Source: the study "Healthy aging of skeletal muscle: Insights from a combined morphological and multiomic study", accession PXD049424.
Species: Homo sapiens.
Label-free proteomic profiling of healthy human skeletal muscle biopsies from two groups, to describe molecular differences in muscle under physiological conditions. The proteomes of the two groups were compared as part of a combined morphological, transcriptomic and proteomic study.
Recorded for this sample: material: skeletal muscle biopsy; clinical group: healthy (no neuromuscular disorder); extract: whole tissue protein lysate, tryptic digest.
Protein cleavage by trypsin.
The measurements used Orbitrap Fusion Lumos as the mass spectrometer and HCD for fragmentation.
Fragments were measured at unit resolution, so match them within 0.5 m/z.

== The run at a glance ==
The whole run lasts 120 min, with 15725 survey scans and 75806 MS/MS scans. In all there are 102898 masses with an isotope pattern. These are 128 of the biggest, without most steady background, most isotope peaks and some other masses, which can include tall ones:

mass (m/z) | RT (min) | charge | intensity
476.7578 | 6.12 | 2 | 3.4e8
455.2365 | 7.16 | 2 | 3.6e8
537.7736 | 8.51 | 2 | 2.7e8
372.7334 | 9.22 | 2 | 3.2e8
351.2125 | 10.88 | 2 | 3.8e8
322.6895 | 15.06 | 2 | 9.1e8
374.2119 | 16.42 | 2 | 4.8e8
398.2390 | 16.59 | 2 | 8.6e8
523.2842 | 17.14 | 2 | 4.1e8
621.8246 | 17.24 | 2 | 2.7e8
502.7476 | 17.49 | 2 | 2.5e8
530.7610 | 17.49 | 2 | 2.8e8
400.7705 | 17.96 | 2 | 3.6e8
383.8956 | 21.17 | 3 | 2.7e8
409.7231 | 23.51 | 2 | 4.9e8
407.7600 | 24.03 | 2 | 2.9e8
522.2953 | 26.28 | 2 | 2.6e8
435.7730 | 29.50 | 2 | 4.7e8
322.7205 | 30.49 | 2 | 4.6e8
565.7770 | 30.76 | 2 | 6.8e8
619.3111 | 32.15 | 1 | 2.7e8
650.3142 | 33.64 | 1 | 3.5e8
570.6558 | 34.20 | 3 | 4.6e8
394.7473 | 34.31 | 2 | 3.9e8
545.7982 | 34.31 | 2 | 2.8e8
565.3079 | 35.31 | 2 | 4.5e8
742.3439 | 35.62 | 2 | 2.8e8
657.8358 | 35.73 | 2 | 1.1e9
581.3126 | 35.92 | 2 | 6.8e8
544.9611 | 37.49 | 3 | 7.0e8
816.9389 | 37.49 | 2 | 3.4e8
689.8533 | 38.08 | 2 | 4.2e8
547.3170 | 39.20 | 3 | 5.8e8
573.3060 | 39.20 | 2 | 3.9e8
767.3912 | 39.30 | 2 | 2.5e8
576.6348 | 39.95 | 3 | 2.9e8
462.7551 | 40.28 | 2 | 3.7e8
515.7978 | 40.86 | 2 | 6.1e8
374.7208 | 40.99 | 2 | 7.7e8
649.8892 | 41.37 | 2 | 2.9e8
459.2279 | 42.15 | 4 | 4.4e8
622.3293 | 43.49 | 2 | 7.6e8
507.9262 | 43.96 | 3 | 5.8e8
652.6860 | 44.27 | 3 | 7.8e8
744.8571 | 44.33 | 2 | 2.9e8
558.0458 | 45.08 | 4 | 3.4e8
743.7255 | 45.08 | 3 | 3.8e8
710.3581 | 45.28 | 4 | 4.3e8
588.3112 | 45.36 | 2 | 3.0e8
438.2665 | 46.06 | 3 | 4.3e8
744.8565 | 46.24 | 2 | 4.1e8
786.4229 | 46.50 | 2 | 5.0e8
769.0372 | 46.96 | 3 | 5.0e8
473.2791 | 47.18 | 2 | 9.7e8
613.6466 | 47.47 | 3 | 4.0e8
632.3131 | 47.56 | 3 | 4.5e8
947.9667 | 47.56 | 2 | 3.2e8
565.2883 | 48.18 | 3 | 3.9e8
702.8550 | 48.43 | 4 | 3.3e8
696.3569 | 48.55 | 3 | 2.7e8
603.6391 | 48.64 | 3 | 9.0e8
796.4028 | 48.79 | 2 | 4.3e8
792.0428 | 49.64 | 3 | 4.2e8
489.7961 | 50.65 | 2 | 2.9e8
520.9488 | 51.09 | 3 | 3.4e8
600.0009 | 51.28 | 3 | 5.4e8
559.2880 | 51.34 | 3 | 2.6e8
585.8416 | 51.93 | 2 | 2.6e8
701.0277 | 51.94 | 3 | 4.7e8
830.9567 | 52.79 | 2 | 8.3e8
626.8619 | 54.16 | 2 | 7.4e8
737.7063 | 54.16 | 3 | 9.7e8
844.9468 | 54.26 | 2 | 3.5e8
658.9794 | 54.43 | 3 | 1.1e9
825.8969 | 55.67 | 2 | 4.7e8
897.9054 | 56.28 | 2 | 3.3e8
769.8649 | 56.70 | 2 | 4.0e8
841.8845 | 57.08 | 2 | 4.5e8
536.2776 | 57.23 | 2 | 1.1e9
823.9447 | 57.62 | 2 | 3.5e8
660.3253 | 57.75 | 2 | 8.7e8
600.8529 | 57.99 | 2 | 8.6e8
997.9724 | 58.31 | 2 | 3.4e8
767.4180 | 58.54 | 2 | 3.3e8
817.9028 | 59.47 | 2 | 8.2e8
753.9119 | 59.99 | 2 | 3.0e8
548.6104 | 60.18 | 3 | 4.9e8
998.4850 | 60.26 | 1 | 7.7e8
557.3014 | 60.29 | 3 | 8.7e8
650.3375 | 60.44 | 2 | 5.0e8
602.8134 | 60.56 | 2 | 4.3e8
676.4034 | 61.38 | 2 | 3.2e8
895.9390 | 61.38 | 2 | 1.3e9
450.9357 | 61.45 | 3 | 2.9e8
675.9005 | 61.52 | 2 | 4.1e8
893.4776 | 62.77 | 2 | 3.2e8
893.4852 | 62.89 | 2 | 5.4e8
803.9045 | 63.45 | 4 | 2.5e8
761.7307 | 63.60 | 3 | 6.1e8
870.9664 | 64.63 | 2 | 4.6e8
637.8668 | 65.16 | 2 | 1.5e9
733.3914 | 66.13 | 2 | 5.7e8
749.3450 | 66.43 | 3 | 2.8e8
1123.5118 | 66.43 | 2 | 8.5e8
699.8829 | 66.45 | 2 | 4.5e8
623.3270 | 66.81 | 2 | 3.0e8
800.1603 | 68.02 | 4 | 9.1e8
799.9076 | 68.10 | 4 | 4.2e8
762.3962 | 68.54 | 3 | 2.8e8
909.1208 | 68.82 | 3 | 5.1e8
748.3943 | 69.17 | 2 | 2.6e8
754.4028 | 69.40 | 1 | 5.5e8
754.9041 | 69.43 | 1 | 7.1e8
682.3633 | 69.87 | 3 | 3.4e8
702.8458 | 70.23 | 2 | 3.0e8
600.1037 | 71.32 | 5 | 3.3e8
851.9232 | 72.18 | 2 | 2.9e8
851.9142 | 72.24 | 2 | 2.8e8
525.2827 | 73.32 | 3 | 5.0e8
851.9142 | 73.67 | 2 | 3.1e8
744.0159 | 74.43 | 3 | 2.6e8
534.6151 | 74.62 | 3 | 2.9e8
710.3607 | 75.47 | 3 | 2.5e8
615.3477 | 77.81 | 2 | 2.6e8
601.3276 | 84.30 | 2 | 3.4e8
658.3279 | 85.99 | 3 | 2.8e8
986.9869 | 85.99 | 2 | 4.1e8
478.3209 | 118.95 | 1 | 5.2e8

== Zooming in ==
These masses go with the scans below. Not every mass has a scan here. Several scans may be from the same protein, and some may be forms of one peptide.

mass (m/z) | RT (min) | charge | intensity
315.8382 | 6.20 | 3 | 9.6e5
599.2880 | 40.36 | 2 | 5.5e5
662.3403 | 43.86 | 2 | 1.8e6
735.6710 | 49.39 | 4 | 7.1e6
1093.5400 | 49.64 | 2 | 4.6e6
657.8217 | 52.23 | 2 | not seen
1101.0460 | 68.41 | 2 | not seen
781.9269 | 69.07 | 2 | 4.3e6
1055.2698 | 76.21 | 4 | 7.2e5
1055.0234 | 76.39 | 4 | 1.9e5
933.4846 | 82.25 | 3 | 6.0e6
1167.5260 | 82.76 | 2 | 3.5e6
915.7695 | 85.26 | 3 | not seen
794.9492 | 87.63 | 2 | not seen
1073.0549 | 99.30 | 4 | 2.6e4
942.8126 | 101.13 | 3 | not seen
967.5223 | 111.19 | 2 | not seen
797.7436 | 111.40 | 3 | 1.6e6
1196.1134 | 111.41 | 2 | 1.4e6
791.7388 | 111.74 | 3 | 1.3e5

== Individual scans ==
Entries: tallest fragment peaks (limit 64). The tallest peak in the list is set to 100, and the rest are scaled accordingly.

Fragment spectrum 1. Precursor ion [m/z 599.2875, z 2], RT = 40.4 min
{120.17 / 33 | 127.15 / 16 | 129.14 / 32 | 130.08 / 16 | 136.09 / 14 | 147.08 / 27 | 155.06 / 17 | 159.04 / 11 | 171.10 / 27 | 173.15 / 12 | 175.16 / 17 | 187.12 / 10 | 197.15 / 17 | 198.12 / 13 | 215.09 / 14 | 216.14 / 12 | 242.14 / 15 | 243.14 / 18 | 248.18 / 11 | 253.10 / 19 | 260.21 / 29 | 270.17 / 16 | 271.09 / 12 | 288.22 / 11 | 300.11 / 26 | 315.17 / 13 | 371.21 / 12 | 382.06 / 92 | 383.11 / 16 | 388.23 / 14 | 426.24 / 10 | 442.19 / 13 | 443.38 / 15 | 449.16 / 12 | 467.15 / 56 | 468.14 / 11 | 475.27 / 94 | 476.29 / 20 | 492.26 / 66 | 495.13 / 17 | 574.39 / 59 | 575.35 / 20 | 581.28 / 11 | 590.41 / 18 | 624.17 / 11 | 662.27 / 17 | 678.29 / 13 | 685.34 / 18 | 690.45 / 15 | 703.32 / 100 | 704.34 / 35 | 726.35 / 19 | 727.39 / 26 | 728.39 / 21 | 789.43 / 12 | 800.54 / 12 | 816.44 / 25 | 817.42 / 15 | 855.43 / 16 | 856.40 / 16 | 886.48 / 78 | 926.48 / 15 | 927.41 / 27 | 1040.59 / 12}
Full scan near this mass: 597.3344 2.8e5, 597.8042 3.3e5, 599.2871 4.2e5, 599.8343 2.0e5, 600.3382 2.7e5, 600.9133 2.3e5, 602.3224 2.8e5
Match: TC(+47.98)EIEVSQLK (good, 90%)
Source protein: Titin (TTN, Q8WZ42)
Assignments:
ion	m/z
y1-H2O	129.14
y1	147.08
y2-H2O	242.14
y2-NH3	243.14
b2	253.10
y2	260.21
y3-NH3	371.21
b3	382.06
b3 isotope	383.11
y3	388.23
a4	467.15
y4	475.27
y4 isotope	476.29
b4	495.13
y5	574.39
y5 isotope	575.35
p-H2O++	590.41
b5	624.17
y6-H2O	685.34
y6	703.32
y6 isotope	704.34
y7	816.44
y7 isotope	817.42

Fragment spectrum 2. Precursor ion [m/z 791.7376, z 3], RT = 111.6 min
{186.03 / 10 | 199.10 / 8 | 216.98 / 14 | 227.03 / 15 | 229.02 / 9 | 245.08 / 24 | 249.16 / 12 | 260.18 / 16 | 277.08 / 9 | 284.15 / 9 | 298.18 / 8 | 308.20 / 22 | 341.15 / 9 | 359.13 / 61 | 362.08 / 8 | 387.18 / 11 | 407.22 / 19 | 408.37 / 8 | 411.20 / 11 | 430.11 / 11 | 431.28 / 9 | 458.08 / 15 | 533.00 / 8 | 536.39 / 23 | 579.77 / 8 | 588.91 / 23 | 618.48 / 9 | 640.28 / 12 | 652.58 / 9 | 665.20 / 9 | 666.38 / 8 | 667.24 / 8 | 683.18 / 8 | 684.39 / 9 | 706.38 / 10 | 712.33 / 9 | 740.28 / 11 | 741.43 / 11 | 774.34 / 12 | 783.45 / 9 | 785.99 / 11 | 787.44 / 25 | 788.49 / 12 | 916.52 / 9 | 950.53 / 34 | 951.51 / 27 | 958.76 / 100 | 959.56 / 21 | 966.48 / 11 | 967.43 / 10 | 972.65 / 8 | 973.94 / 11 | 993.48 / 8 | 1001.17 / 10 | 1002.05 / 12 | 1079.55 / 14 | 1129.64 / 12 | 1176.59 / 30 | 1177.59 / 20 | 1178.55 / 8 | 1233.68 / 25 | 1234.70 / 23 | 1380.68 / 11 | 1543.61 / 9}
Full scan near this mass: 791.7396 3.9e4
Match: DENVPPIVEFGPEYFD(-18.01)GLIIK (good, 85%)
Source protein: Titin (TTN, Q8WZ42)
Assignments:
ion	m/z
a2	216.98
b2-H2O	227.03
b2	245.08
y2	260.18
b3-H2O	341.15
b3	359.13
b4	458.08
y10-H2O++	579.77
y10++	588.91
y6	640.28
b13++	712.33
p-H2O+++	785.99
y7	787.44
y7 isotope	788.49
y8	950.53
y8 isotope	951.51
y17++	958.76
b9	993.48
b18++	1001.17
y9	1079.55
y20++	1129.64
y10	1176.59
y10 isotope	1177.59
y11	1233.68
y11 isotope	1234.70
y12	1380.68

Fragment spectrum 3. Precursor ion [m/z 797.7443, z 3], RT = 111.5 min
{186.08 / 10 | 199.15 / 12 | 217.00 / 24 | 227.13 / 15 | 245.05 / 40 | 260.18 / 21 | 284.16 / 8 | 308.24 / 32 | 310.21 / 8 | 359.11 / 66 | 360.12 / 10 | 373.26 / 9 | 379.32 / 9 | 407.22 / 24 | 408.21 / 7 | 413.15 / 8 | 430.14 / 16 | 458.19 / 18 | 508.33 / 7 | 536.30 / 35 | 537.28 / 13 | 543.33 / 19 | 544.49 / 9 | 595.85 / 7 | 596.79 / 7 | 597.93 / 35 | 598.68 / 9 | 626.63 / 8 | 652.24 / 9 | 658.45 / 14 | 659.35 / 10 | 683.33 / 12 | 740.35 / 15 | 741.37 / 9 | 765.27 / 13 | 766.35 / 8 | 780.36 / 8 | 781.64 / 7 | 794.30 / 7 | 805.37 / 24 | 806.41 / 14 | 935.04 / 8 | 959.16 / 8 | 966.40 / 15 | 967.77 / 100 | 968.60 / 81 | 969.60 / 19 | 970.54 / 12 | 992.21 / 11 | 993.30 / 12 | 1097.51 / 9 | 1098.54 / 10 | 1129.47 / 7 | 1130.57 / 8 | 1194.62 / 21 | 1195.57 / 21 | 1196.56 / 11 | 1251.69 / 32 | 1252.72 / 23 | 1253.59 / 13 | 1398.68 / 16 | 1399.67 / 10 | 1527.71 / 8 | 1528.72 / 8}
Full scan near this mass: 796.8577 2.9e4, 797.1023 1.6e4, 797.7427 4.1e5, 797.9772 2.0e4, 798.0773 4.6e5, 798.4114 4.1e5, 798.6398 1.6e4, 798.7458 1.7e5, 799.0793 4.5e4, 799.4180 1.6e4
Relative to scan 2, the neutral mass is about 18.02 Da heavier. Shared peaks include that scan's b2, b3, b4 and y2. Shifted by that mass, divided by the ion's charge: that scan's y6 to 658.45, y7 to 805.37, y9 to 1097.51, y10 to 1194.62, y10++ to 597.93.
Match: DENVPPIVEFGPEYFDGLIIK (firm, 99%)
Source protein: Titin (TTN, Q8WZ42)
Assignments:
ion	m/z
a2	217.00
b2-H2O	227.13
b2	245.05
y2	260.18
b3	359.11
b3 isotope	360.12
y3	373.26
a4	430.14
b4	458.19
y5	543.33
y5 isotope	544.49
y10++	597.93
y11++	626.63
b6	652.24
y6	658.45
b7	765.27
b7 isotope	766.35
b14++	794.30
y7	805.37
y7 isotope	806.41
y17++	967.77
y9	1097.51
y20-H2O++	1129.47
y20-NH3++	1130.57
y10	1194.62
y11	1251.69
y11 isotope	1252.72
y12	1398.68
y12 isotope	1399.67
y13	1527.71
y13 isotope	1528.72

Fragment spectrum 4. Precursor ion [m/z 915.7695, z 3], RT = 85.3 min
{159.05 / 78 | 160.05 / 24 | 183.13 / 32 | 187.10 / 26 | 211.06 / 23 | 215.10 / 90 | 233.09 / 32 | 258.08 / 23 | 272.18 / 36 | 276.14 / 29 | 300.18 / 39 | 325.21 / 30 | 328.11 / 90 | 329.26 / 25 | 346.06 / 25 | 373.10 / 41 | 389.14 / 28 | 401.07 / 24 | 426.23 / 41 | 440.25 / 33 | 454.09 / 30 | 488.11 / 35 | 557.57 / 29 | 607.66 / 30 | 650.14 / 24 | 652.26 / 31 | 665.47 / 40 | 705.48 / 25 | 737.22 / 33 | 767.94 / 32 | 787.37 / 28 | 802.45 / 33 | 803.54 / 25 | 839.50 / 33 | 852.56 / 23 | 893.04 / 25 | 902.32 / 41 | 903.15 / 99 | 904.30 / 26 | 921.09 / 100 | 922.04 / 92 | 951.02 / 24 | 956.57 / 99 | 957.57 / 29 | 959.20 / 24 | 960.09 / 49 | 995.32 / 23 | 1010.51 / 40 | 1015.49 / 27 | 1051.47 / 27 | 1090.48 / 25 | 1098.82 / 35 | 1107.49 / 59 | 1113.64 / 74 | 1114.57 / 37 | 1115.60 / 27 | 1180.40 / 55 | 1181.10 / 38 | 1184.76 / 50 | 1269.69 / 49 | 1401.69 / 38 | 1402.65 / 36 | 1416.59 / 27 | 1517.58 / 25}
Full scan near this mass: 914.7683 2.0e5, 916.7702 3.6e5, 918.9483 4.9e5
Match: MTLWWDAPLN(+0.98)DGC(+57.02)APITHYIIEK (tentative, 55%) / MTLWWDAPLNDGC(+57.02)APITHYIIEK selected as M+1 (speculative, 20%)
Either deamidation, or the instrument picked a heavier isotope.
Source protein: Titin (TTN, Q8WZ42), if the peptide is right
Assignments for the first candidate:
ion	m/z
immonium W	159.05
b2-H2O	215.10
b2	233.09
y2-H2O	258.08
y2	276.14
b3	346.06
y3	389.14
y9++	557.57
y5	665.47
y6	802.45
y19++	1107.49
y9	1113.64
y10	1184.76
y12 or b12	1401.69

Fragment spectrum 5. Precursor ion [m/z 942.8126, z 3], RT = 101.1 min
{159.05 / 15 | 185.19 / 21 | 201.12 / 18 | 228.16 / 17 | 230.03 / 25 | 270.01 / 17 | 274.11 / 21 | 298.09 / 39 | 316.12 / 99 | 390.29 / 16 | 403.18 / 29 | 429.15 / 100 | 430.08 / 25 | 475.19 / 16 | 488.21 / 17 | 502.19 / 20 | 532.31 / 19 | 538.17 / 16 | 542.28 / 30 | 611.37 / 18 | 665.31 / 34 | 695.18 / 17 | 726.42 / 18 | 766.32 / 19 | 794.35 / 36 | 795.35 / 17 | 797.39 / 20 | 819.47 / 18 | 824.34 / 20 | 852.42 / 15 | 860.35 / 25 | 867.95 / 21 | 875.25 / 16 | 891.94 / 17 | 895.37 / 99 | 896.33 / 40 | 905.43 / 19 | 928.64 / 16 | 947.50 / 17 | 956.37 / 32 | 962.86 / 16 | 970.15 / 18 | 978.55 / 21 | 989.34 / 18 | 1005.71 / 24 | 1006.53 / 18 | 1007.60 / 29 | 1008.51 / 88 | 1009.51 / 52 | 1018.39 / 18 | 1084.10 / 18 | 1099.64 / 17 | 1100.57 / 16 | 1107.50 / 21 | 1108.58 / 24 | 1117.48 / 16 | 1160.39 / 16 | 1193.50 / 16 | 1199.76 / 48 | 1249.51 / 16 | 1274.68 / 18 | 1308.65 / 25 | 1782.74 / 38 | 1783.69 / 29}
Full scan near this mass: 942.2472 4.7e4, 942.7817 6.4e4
Match: (+27.99)-TSVILSWTKPDFDGGSVITEYVVER (fair, 75%) / TS(+27.99)VILSWTKPDFDGGSVITEYVVER (speculative, 5%)
Too few site-determining ions to place the modification firmly.
Source protein: Titin (TTN, Q8WZ42)
Assignments for the first candidate:
ion	m/z
immonium W	159.05
b3-H2O	298.09
b3	316.12
y3	403.18
b4	429.15
b4 isotope	430.08
y4	502.19
b5	542.28
b6-H2O	611.37
y5	665.31
y6	794.35
y6 isotope	795.35
b7-H2O	797.39
b16++	860.35
y16++	891.94
y7	895.37
y7 isotope	896.33
y17++	956.37
y8	1008.51
y8 isotope	1009.51
y19++	1099.64
y9	1107.50
y21++	1199.76
y12	1308.65
y16	1782.74
y16 isotope	1783.69

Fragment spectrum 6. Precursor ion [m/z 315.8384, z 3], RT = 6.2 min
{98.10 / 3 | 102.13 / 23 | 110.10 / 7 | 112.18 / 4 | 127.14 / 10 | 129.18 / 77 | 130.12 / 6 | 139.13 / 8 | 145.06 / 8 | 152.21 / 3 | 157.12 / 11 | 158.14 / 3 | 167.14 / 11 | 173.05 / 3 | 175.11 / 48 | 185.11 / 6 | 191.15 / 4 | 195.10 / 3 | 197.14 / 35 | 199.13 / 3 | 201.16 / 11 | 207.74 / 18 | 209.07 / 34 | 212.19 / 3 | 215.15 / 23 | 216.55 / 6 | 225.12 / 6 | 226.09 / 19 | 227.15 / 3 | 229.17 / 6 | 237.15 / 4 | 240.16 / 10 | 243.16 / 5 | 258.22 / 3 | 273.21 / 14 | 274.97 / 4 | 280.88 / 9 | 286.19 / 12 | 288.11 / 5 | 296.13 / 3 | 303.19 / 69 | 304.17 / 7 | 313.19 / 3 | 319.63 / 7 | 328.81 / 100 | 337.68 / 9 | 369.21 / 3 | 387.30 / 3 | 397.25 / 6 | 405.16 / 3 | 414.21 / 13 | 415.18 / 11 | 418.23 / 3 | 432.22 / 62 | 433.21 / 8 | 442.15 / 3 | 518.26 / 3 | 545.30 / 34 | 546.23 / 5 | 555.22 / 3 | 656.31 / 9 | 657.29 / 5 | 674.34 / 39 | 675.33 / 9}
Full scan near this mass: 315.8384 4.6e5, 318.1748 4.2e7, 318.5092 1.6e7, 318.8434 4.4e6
Match: DGVEIEKR (firm, 99%)
Source protein: Titin (TTN, Q8WZ42)
Assignments:
ion	m/z
a2	145.06
y1-H2O	157.12
b2	173.05
y1	175.11
b4++	201.16
y4++	273.21
y2-NH3	286.19
y2	303.19
y5-H2O++	328.81
y5++	337.68
y6++	387.30
y3-H2O	414.21
y3	432.22
y3 isotope	433.21
y4	545.30
y4 isotope	546.23
y5-H2O	656.31
y5	674.34
y5 isotope	675.33

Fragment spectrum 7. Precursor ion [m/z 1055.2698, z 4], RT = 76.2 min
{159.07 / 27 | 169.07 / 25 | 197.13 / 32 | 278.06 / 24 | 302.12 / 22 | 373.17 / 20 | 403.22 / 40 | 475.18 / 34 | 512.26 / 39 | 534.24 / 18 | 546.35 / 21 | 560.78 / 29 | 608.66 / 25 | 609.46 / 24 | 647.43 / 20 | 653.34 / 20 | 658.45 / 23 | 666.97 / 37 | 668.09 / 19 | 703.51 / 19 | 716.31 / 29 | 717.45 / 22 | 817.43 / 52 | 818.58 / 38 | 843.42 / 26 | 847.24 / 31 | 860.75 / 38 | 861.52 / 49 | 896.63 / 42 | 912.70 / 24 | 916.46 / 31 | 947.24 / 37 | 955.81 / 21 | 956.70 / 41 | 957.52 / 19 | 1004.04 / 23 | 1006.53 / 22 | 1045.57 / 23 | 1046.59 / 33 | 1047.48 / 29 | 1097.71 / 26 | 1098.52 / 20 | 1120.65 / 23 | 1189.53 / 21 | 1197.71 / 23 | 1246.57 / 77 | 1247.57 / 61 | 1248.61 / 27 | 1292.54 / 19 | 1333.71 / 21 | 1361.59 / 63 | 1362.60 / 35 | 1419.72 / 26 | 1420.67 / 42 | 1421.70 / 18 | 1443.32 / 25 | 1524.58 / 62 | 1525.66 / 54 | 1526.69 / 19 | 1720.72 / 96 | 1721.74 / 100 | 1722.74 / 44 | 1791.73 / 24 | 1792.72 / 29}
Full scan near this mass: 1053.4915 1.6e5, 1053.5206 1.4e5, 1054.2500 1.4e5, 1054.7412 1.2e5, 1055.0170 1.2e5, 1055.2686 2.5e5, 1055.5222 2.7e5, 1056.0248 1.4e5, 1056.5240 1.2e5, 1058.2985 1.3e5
Match: IPGPPGKPVIYNVTSDGMSLTWDAPVYDGGSEVTGFHVEK selected as M+1 (good, 85%)
Source protein: Titin (TTN, Q8WZ42)
Assignments:
ion	m/z
immonium W	159.07
b8++	373.17
y4	512.26
b11++	560.78
b7	647.43
b13++	666.97
y6	716.31
y7	817.43
b9	843.42
b17++	847.24
y24+++	861.52
y17++	896.63
b18++	912.70
y8	916.46
b19++	955.81
y9	1045.57
y20++	1097.71
y11	1189.53
y22++	1197.71
y12	1246.57
y12 isotope	1247.57
y13	1361.59
y13 isotope	1362.60
b27-H2O++	1419.72
y27++	1443.32
y14	1524.58
y14 isotope	1525.66
y16	1720.72
y16 isotope	1721.74
y17	1791.73
y17 isotope	1792.72

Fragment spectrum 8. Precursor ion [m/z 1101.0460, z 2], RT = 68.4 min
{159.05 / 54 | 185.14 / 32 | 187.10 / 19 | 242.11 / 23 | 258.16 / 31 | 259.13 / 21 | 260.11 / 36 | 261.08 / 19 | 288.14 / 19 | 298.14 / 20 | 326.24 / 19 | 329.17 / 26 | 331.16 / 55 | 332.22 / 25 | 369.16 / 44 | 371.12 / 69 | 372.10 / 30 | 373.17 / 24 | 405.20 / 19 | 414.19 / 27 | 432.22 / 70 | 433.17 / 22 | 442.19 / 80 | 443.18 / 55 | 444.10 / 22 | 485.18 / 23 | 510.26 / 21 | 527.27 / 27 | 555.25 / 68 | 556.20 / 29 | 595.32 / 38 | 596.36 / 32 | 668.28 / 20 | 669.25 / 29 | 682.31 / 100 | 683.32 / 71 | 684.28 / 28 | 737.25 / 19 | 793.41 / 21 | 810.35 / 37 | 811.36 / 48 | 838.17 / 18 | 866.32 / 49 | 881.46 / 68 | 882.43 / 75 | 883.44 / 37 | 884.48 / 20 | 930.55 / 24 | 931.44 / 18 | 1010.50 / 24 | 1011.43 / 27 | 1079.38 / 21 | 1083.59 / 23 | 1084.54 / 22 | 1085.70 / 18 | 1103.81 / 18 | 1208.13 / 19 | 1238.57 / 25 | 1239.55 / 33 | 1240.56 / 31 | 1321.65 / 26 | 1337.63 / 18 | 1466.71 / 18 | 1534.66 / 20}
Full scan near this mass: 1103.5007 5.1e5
Match: LAWALIEDKC(+47.98)EAQSYTAIK (fair, 75%)
Source protein: Titin (TTN, Q8WZ42), if the peptide is right
Assignments:
ion	m/z
immonium W	159.05
b2	185.14
y2-H2O	242.11
y2	260.11
y3	331.16
b3	371.12
a4 or y4-H2O	414.19
y4	432.22
y4 isotope	433.17
b4	442.19
a5	527.27
b5	555.25
b5 isotope	556.20
y5	595.32
b6	668.28
y6	682.31
y7-NH3	793.41
y7	810.35
y8	881.46
y9	1010.50

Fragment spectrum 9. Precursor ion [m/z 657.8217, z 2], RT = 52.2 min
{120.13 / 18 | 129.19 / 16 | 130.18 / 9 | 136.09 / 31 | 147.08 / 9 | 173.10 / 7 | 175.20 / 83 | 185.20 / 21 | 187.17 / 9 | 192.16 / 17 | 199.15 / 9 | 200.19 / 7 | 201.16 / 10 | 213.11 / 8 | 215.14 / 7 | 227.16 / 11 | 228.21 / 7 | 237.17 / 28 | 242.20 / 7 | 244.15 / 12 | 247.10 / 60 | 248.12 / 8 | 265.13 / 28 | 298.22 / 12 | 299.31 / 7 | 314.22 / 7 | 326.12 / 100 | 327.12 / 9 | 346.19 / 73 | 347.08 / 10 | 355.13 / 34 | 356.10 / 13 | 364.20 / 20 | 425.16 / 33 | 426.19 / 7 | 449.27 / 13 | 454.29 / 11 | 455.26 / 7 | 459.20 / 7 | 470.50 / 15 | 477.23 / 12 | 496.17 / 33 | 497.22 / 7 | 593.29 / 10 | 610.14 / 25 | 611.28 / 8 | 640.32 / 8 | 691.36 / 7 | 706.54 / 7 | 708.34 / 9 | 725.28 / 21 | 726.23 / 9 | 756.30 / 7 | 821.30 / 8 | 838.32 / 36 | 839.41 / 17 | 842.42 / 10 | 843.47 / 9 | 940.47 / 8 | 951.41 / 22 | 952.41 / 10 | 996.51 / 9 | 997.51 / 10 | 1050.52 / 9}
Match: YTVILDNAVC(+47.98)R (good, 90%)
Source protein: Titin (TTN, Q8WZ42)
Assignments:
ion	m/z
y1	175.20
a2	237.17
b2-H2O	247.10
b2	265.13
y2	326.12
b3-H2O	346.19
b3	364.20
y3	425.16
y3 isotope	426.19
a4	449.27
b4-H2O	459.20
b4	477.23
y4	496.17
y4 isotope	497.22
y5	610.14
y5 isotope	611.28
y6	725.28
y6 isotope	726.23
y7-NH3	821.30
y7	838.32
y7 isotope	839.41
y8	951.41
y8 isotope	952.41
y9	1050.52

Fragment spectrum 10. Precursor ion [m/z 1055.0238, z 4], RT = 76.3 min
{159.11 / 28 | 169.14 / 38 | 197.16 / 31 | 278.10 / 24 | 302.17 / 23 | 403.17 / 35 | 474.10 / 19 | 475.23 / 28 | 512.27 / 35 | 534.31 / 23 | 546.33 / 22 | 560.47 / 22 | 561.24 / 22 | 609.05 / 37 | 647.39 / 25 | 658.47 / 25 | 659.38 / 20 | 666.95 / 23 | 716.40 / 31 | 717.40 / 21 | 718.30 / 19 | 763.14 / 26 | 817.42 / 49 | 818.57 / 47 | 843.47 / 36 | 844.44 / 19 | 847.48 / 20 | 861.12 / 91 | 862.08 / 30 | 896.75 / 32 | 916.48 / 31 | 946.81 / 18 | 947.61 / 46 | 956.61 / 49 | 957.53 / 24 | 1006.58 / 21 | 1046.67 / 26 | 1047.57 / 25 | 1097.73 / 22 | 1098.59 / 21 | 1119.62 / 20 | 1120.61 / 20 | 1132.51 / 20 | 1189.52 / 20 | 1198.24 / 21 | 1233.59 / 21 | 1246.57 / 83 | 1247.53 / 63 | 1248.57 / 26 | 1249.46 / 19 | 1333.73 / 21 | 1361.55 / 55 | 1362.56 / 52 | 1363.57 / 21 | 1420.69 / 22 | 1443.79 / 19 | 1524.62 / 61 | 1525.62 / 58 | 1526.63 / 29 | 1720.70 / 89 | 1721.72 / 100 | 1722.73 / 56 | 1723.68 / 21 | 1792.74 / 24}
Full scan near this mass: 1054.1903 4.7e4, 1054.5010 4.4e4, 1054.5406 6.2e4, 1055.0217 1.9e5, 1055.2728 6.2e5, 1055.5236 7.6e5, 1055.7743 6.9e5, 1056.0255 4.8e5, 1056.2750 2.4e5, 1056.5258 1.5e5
Match: IPGPPGKPVIYNVTSDGMSLTWDAPVYDGGSEVTGFHVEK (firm, 99%)
Source protein: Titin (TTN, Q8WZ42)
Assignments:
ion	m/z
immonium W	159.11
y4	512.27
b11++	560.47
b7	647.39
y5	659.38
b13++	666.95
y6	716.40
y7	817.42
b9	843.47
b9 isotope	844.44
y16++	861.12
y8	916.48
b10	956.61
b10 isotope	957.53
y20++	1097.73
b11	1119.62
y10	1132.51
y11	1189.52
b12 or y34+++	1233.59
y12	1246.57
y12 isotope	1247.53
y13	1361.55
y13 isotope	1362.56
y14	1524.62
y14 isotope	1525.62
y16	1720.70
y16 isotope	1721.72

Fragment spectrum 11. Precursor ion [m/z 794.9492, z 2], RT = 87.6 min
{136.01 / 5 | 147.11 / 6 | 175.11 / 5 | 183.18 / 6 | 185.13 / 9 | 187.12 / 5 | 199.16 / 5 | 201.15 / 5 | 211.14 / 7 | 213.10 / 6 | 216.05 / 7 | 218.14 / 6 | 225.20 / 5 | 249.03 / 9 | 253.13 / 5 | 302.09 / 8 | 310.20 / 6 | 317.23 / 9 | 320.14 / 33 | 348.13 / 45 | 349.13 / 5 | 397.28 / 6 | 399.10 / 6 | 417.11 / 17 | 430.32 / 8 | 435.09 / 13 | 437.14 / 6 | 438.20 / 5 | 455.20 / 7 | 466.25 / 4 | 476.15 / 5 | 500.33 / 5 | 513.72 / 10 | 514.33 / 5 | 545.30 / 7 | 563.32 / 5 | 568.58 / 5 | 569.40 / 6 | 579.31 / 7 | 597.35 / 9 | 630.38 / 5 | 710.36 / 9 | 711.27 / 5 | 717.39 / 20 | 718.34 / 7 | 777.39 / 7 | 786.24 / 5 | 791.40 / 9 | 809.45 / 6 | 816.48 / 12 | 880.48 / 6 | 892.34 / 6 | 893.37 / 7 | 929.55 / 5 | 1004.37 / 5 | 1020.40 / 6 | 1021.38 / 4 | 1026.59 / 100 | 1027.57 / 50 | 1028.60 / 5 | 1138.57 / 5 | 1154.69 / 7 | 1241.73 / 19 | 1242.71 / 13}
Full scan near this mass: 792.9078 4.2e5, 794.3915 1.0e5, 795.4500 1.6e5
Match: (+27.99)-YGVSQPLVSSIIVAK (good, 85%)
Source protein: Titin (TTN, Q8WZ42)
Assignments:
ion	m/z
immonium Y	136.01
y1	147.11
y2-NH3	201.15
y2	218.14
b2	249.03
y3	317.23
a3	320.14
b3	348.13
b4-H2O	417.11
y4	430.32
b4	435.09
y10++	513.72
b5-H2O	545.30
b5	563.32
y6	630.38
y7	717.39
y7 isotope	718.34
y8	816.48
y9	929.55
y10	1026.59
y10 isotope	1027.57
y11	1154.69
y12	1241.73
y12 isotope	1242.71

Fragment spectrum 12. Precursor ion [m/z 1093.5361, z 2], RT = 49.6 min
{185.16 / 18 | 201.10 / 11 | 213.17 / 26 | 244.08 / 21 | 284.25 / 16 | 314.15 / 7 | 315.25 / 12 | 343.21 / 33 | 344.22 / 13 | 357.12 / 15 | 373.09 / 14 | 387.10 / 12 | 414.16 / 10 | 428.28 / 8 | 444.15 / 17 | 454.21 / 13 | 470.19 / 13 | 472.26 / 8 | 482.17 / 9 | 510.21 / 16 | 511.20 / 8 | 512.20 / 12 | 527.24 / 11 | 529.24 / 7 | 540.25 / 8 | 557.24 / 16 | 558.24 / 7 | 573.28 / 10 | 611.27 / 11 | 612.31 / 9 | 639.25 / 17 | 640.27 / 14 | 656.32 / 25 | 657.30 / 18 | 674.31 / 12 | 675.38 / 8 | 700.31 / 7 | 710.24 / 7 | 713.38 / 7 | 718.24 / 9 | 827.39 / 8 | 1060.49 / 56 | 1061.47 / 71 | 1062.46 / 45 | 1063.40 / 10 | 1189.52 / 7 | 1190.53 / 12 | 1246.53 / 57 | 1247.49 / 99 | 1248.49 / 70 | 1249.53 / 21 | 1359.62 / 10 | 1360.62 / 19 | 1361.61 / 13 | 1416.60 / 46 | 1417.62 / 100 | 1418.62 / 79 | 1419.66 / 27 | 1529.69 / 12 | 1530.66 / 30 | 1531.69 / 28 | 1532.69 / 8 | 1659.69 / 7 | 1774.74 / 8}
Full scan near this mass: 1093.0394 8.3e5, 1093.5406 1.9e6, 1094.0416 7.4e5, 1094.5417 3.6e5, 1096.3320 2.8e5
Match: VLAEN(+0.98)EIGIGEPC(+57.02)ETTEPVK (fair, 65%) / VLAENEIGIGEPC(+57.02)ETTEPVK selected as M+1 (speculative, 10%)
Either deamidation, or the instrument picked a heavier isotope.
Source protein: Titin (TTN, Q8WZ42), if the peptide is right
Assignments for the first candidate:
ion	m/z
a2	185.16
b2	213.17
b3	284.25
y3	343.21
y4-H2O	454.21
y4	472.26
b5-H2O	510.21
y5	573.28
b6-H2O	639.25
y6-H2O	656.32
y6	674.31
b8	827.39
y9	1060.49
y10	1189.52
y11	1246.53
y12	1359.62
y13	1416.60
y14	1529.69

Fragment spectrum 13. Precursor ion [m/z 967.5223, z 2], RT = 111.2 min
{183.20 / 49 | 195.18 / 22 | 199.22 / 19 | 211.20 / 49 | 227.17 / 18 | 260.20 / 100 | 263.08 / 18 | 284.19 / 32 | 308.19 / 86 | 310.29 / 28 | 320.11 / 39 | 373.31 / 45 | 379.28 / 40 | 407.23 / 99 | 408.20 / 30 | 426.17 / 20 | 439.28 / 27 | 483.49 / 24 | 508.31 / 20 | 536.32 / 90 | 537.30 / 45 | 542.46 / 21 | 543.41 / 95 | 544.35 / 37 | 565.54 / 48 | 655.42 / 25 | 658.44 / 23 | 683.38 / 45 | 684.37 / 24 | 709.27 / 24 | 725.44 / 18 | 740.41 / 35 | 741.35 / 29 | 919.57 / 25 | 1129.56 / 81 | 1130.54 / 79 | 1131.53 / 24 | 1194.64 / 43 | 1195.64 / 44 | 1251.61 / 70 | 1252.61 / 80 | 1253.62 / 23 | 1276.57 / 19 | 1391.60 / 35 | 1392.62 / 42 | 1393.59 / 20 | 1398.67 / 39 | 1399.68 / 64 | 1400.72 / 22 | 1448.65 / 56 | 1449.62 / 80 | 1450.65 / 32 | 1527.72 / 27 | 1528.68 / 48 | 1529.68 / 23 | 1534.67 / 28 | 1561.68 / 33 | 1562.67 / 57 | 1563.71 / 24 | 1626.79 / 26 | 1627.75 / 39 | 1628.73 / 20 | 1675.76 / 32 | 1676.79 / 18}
Relative to scan 3, this peptide measures about 457.18 Da lighter. The peaks in common include scan 3's y2, y3, y5, y6, y10, y11, y12 and y13. Moved by the same mass: that scan's b6 to 195.18 (b2 here), b7 to 308.19 (b3 here).
Match: PPIVEFGPEYFDGLIIK (firm, 99%)
Source protein: Titin (TTN, Q8WZ42)
Assignments:
ion	m/z
b2	195.18
y2	260.20
b3	308.19
y3	373.31
a4	379.28
b4	407.23
b4 isotope	408.20
a5	508.31
b5	536.32
y5	543.41
y5 isotope	544.35
a6	655.42
y6	658.44
b6	683.38
b6 isotope	684.37
b7	740.41
b10	1129.56
y10	1194.64
y11	1251.61
b11	1276.57
b12	1391.60
y12	1398.67
b13	1448.65
y13	1527.72
b14	1561.68
y14	1626.79

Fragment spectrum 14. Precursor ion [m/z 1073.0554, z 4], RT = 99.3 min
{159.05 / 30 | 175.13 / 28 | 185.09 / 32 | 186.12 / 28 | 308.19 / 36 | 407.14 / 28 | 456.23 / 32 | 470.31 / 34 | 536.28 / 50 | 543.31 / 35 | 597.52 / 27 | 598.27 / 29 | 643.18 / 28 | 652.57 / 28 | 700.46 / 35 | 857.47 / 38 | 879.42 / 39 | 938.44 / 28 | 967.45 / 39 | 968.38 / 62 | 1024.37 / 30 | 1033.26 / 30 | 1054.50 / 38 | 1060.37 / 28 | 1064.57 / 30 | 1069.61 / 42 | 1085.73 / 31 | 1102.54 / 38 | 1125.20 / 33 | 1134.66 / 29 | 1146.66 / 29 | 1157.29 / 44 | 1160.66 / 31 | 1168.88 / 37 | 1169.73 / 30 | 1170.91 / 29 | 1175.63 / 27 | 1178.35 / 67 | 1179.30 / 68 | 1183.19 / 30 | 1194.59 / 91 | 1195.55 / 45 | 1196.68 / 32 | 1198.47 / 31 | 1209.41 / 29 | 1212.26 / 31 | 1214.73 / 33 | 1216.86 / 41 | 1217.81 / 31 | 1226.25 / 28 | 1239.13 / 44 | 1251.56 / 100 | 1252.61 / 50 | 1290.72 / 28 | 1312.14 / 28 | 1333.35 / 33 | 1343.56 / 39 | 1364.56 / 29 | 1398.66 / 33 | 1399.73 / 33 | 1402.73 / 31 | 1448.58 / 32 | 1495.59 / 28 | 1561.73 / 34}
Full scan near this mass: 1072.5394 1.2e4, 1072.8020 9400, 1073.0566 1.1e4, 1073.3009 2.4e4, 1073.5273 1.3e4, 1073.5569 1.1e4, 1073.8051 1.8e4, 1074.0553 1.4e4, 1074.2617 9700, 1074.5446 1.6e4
Match: NAVGTISPPSQSSGIIMTRDENVPPIVEFGPEYFDGLIIK selected as M+1 (good, 85%)
Source protein: Titin (TTN, Q8WZ42)
Assignments:
ion	m/z
y5	543.31
y10++	598.27
b7	643.18
y17++	967.45
y8	968.38
b23++	1178.35
y10	1194.59
y10 isotope	1195.55
b13-NH3	1209.41
b24++ or b13	1226.25
y11	1251.56
y11 isotope	1252.61
y12	1398.66
y12 isotope	1399.73

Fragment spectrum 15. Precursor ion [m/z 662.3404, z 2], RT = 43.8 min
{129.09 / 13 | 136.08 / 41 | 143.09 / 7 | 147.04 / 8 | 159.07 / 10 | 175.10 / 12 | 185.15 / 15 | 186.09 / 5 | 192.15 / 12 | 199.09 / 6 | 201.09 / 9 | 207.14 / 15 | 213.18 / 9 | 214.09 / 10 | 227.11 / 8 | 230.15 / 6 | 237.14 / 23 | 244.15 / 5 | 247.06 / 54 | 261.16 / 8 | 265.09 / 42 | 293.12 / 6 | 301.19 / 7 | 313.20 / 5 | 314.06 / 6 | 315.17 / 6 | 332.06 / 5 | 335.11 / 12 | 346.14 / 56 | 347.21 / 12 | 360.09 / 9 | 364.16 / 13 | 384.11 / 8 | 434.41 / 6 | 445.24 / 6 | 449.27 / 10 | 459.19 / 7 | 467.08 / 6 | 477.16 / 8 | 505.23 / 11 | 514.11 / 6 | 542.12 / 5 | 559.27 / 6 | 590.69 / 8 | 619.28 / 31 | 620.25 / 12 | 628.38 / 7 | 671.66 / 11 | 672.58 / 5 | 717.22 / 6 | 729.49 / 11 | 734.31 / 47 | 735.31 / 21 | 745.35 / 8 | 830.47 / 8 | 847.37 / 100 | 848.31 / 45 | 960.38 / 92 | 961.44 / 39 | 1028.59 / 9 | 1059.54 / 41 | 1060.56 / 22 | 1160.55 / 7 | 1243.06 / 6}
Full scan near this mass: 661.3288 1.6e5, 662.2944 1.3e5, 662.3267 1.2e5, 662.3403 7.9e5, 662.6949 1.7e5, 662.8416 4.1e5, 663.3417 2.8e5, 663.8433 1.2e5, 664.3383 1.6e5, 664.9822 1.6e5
Against scan 9, the neutral mass is about 9.04 Da heavier. Recurring here: that scan's b2, b3, b4 and y1. Shifted by that mass: scan 9's y2 to 335.11, y4 to 505.23, y5 to 619.28, y6 to 734.31, y7 to 847.37.
Match: YTVILDNAVC(+57.02)R (firm, 99%)
Source protein: Titin (TTN, Q8WZ42)
Assignments:
ion	m/z
y1	175.10
a2	237.14
b2-H2O	247.06
b2	265.09
y2	335.11
b3-H2O	346.14
b3	364.16
a4	449.27
b4-H2O	459.19
b4	477.16
y4	505.23
y5	619.28
y5 isotope	620.25
y6-NH3	717.22
y6	734.31
y6 isotope	735.31
y7-NH3	830.47
y7	847.37
y7 isotope	848.31
y8	960.38
y8 isotope	961.44
y9	1059.54
y9 isotope	1060.56
y10	1160.55

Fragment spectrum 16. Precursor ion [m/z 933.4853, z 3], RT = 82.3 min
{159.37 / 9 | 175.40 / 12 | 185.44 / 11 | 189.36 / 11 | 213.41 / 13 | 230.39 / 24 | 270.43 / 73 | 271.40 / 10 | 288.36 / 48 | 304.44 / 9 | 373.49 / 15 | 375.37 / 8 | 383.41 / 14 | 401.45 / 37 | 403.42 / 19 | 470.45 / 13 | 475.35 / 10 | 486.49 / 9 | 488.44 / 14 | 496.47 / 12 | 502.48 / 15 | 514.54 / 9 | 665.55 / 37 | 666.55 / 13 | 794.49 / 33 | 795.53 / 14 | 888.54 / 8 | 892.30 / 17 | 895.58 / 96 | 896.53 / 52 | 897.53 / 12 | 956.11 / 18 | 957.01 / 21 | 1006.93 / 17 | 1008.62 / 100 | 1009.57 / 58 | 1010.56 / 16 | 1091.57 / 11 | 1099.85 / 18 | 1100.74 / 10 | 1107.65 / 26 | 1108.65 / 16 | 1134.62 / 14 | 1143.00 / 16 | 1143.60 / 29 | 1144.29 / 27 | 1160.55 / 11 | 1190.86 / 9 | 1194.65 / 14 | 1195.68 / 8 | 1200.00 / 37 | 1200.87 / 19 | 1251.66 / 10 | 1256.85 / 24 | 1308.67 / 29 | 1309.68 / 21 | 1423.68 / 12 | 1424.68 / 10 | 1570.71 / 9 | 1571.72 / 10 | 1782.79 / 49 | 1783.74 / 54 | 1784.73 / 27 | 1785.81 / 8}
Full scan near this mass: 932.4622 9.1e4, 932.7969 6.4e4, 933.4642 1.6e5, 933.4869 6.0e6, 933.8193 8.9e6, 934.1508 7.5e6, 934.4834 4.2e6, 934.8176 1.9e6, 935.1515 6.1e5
Match: TSVILSWTKPDFDGGSVITEYVVER (good, 90%)
Source protein: Titin (TTN, Q8WZ42)
Assignments:
ion	m/z
immonium W	159.37
y1	175.40
b2	189.36
b3	288.36
y2	304.44
b4-H2O	383.41
b4	401.45
y3	403.42
a5	486.49
b5-H2O	496.47
y4	502.48
b5	514.54
y5	665.55
y5 isotope	666.55
y6	794.49
y6 isotope	795.53
b8	888.54
y16++	892.30
y7	895.58
y7 isotope	896.53
y17++	956.11
y18++	1006.93
y8	1008.62
y8 isotope	1009.57
y19++	1099.85
y9	1107.65
y9 isotope	1108.65
y20++	1143.00
y10	1194.65
y10 isotope	1195.68
y21++	1200.00
y11	1251.66
y12	1308.67
y12 isotope	1309.68
y13	1423.68
y13 isotope	1424.68
y14	1570.71
y14 isotope	1571.72
y16	1782.79
y16 isotope	1783.74

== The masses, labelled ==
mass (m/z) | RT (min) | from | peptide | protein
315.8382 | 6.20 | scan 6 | DGVEIEKR | TTN
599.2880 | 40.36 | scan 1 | TC(+47.98)EIEVSQLK | TTN
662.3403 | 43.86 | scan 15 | YTVILDNAVC(+57.02)R | TTN
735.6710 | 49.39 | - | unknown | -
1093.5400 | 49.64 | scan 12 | VLAEN(+0.98)EIGIGEPC(+57.02)ETTEPVK (uncertain) | TTN, if the peptide is right
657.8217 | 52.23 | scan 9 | YTVILDNAVC(+47.98)R | TTN
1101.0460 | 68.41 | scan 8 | LAWALIEDKC(+47.98)EAQSYTAIK (uncertain) | TTN, if the peptide is right
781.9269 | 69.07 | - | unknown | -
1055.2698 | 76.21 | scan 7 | IPGPPGKPVIYNVTSDGMSLTWDAPVYDGGSEVTGFHVEK selected as M+1 | TTN
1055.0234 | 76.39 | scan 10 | IPGPPGKPVIYNVTSDGMSLTWDAPVYDGGSEVTGFHVEK | TTN
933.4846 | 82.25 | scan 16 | TSVILSWTKPDFDGGSVITEYVVER | TTN
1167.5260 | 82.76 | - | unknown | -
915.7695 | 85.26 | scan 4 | MTLWWDAPLN(+0.98)DGC(+57.02)APITHYIIEK (uncertain) | TTN, if the peptide is right
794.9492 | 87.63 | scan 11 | (+27.99)-YGVSQPLVSSIIVAK | TTN
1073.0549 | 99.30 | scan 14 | NAVGTISPPSQSSGIIMTRDENVPPIVEFGPEYFDGLIIK selected as M+1 | TTN
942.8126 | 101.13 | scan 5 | (+27.99)-TSVILSWTKPDFDGGSVITEYVVER (site uncertain) | TTN
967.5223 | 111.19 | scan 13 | PPIVEFGPEYFDGLIIK | TTN
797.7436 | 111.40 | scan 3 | DENVPPIVEFGPEYFDGLIIK | TTN
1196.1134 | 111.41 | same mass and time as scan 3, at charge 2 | DENVPPIVEFGPEYFDGLIIK | TTN
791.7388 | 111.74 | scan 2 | DENVPPIVEFGPEYFD(-18.01)GLIIK | TTN

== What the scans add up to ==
- Scans 1, 2, 3, 5, 6, 7, 9, 10, 11, 13, 14, 15 and 16: 9 peptides of Titin (TTN, Q8WZ42). These scans cover residues 28404-28428, 28444-28453, 28561-28571, 28664-28678, 28683-28722, 28859-28898 and 28922-28929 of its 34350 residues. Scans 4, 8 and 12 may belong here too.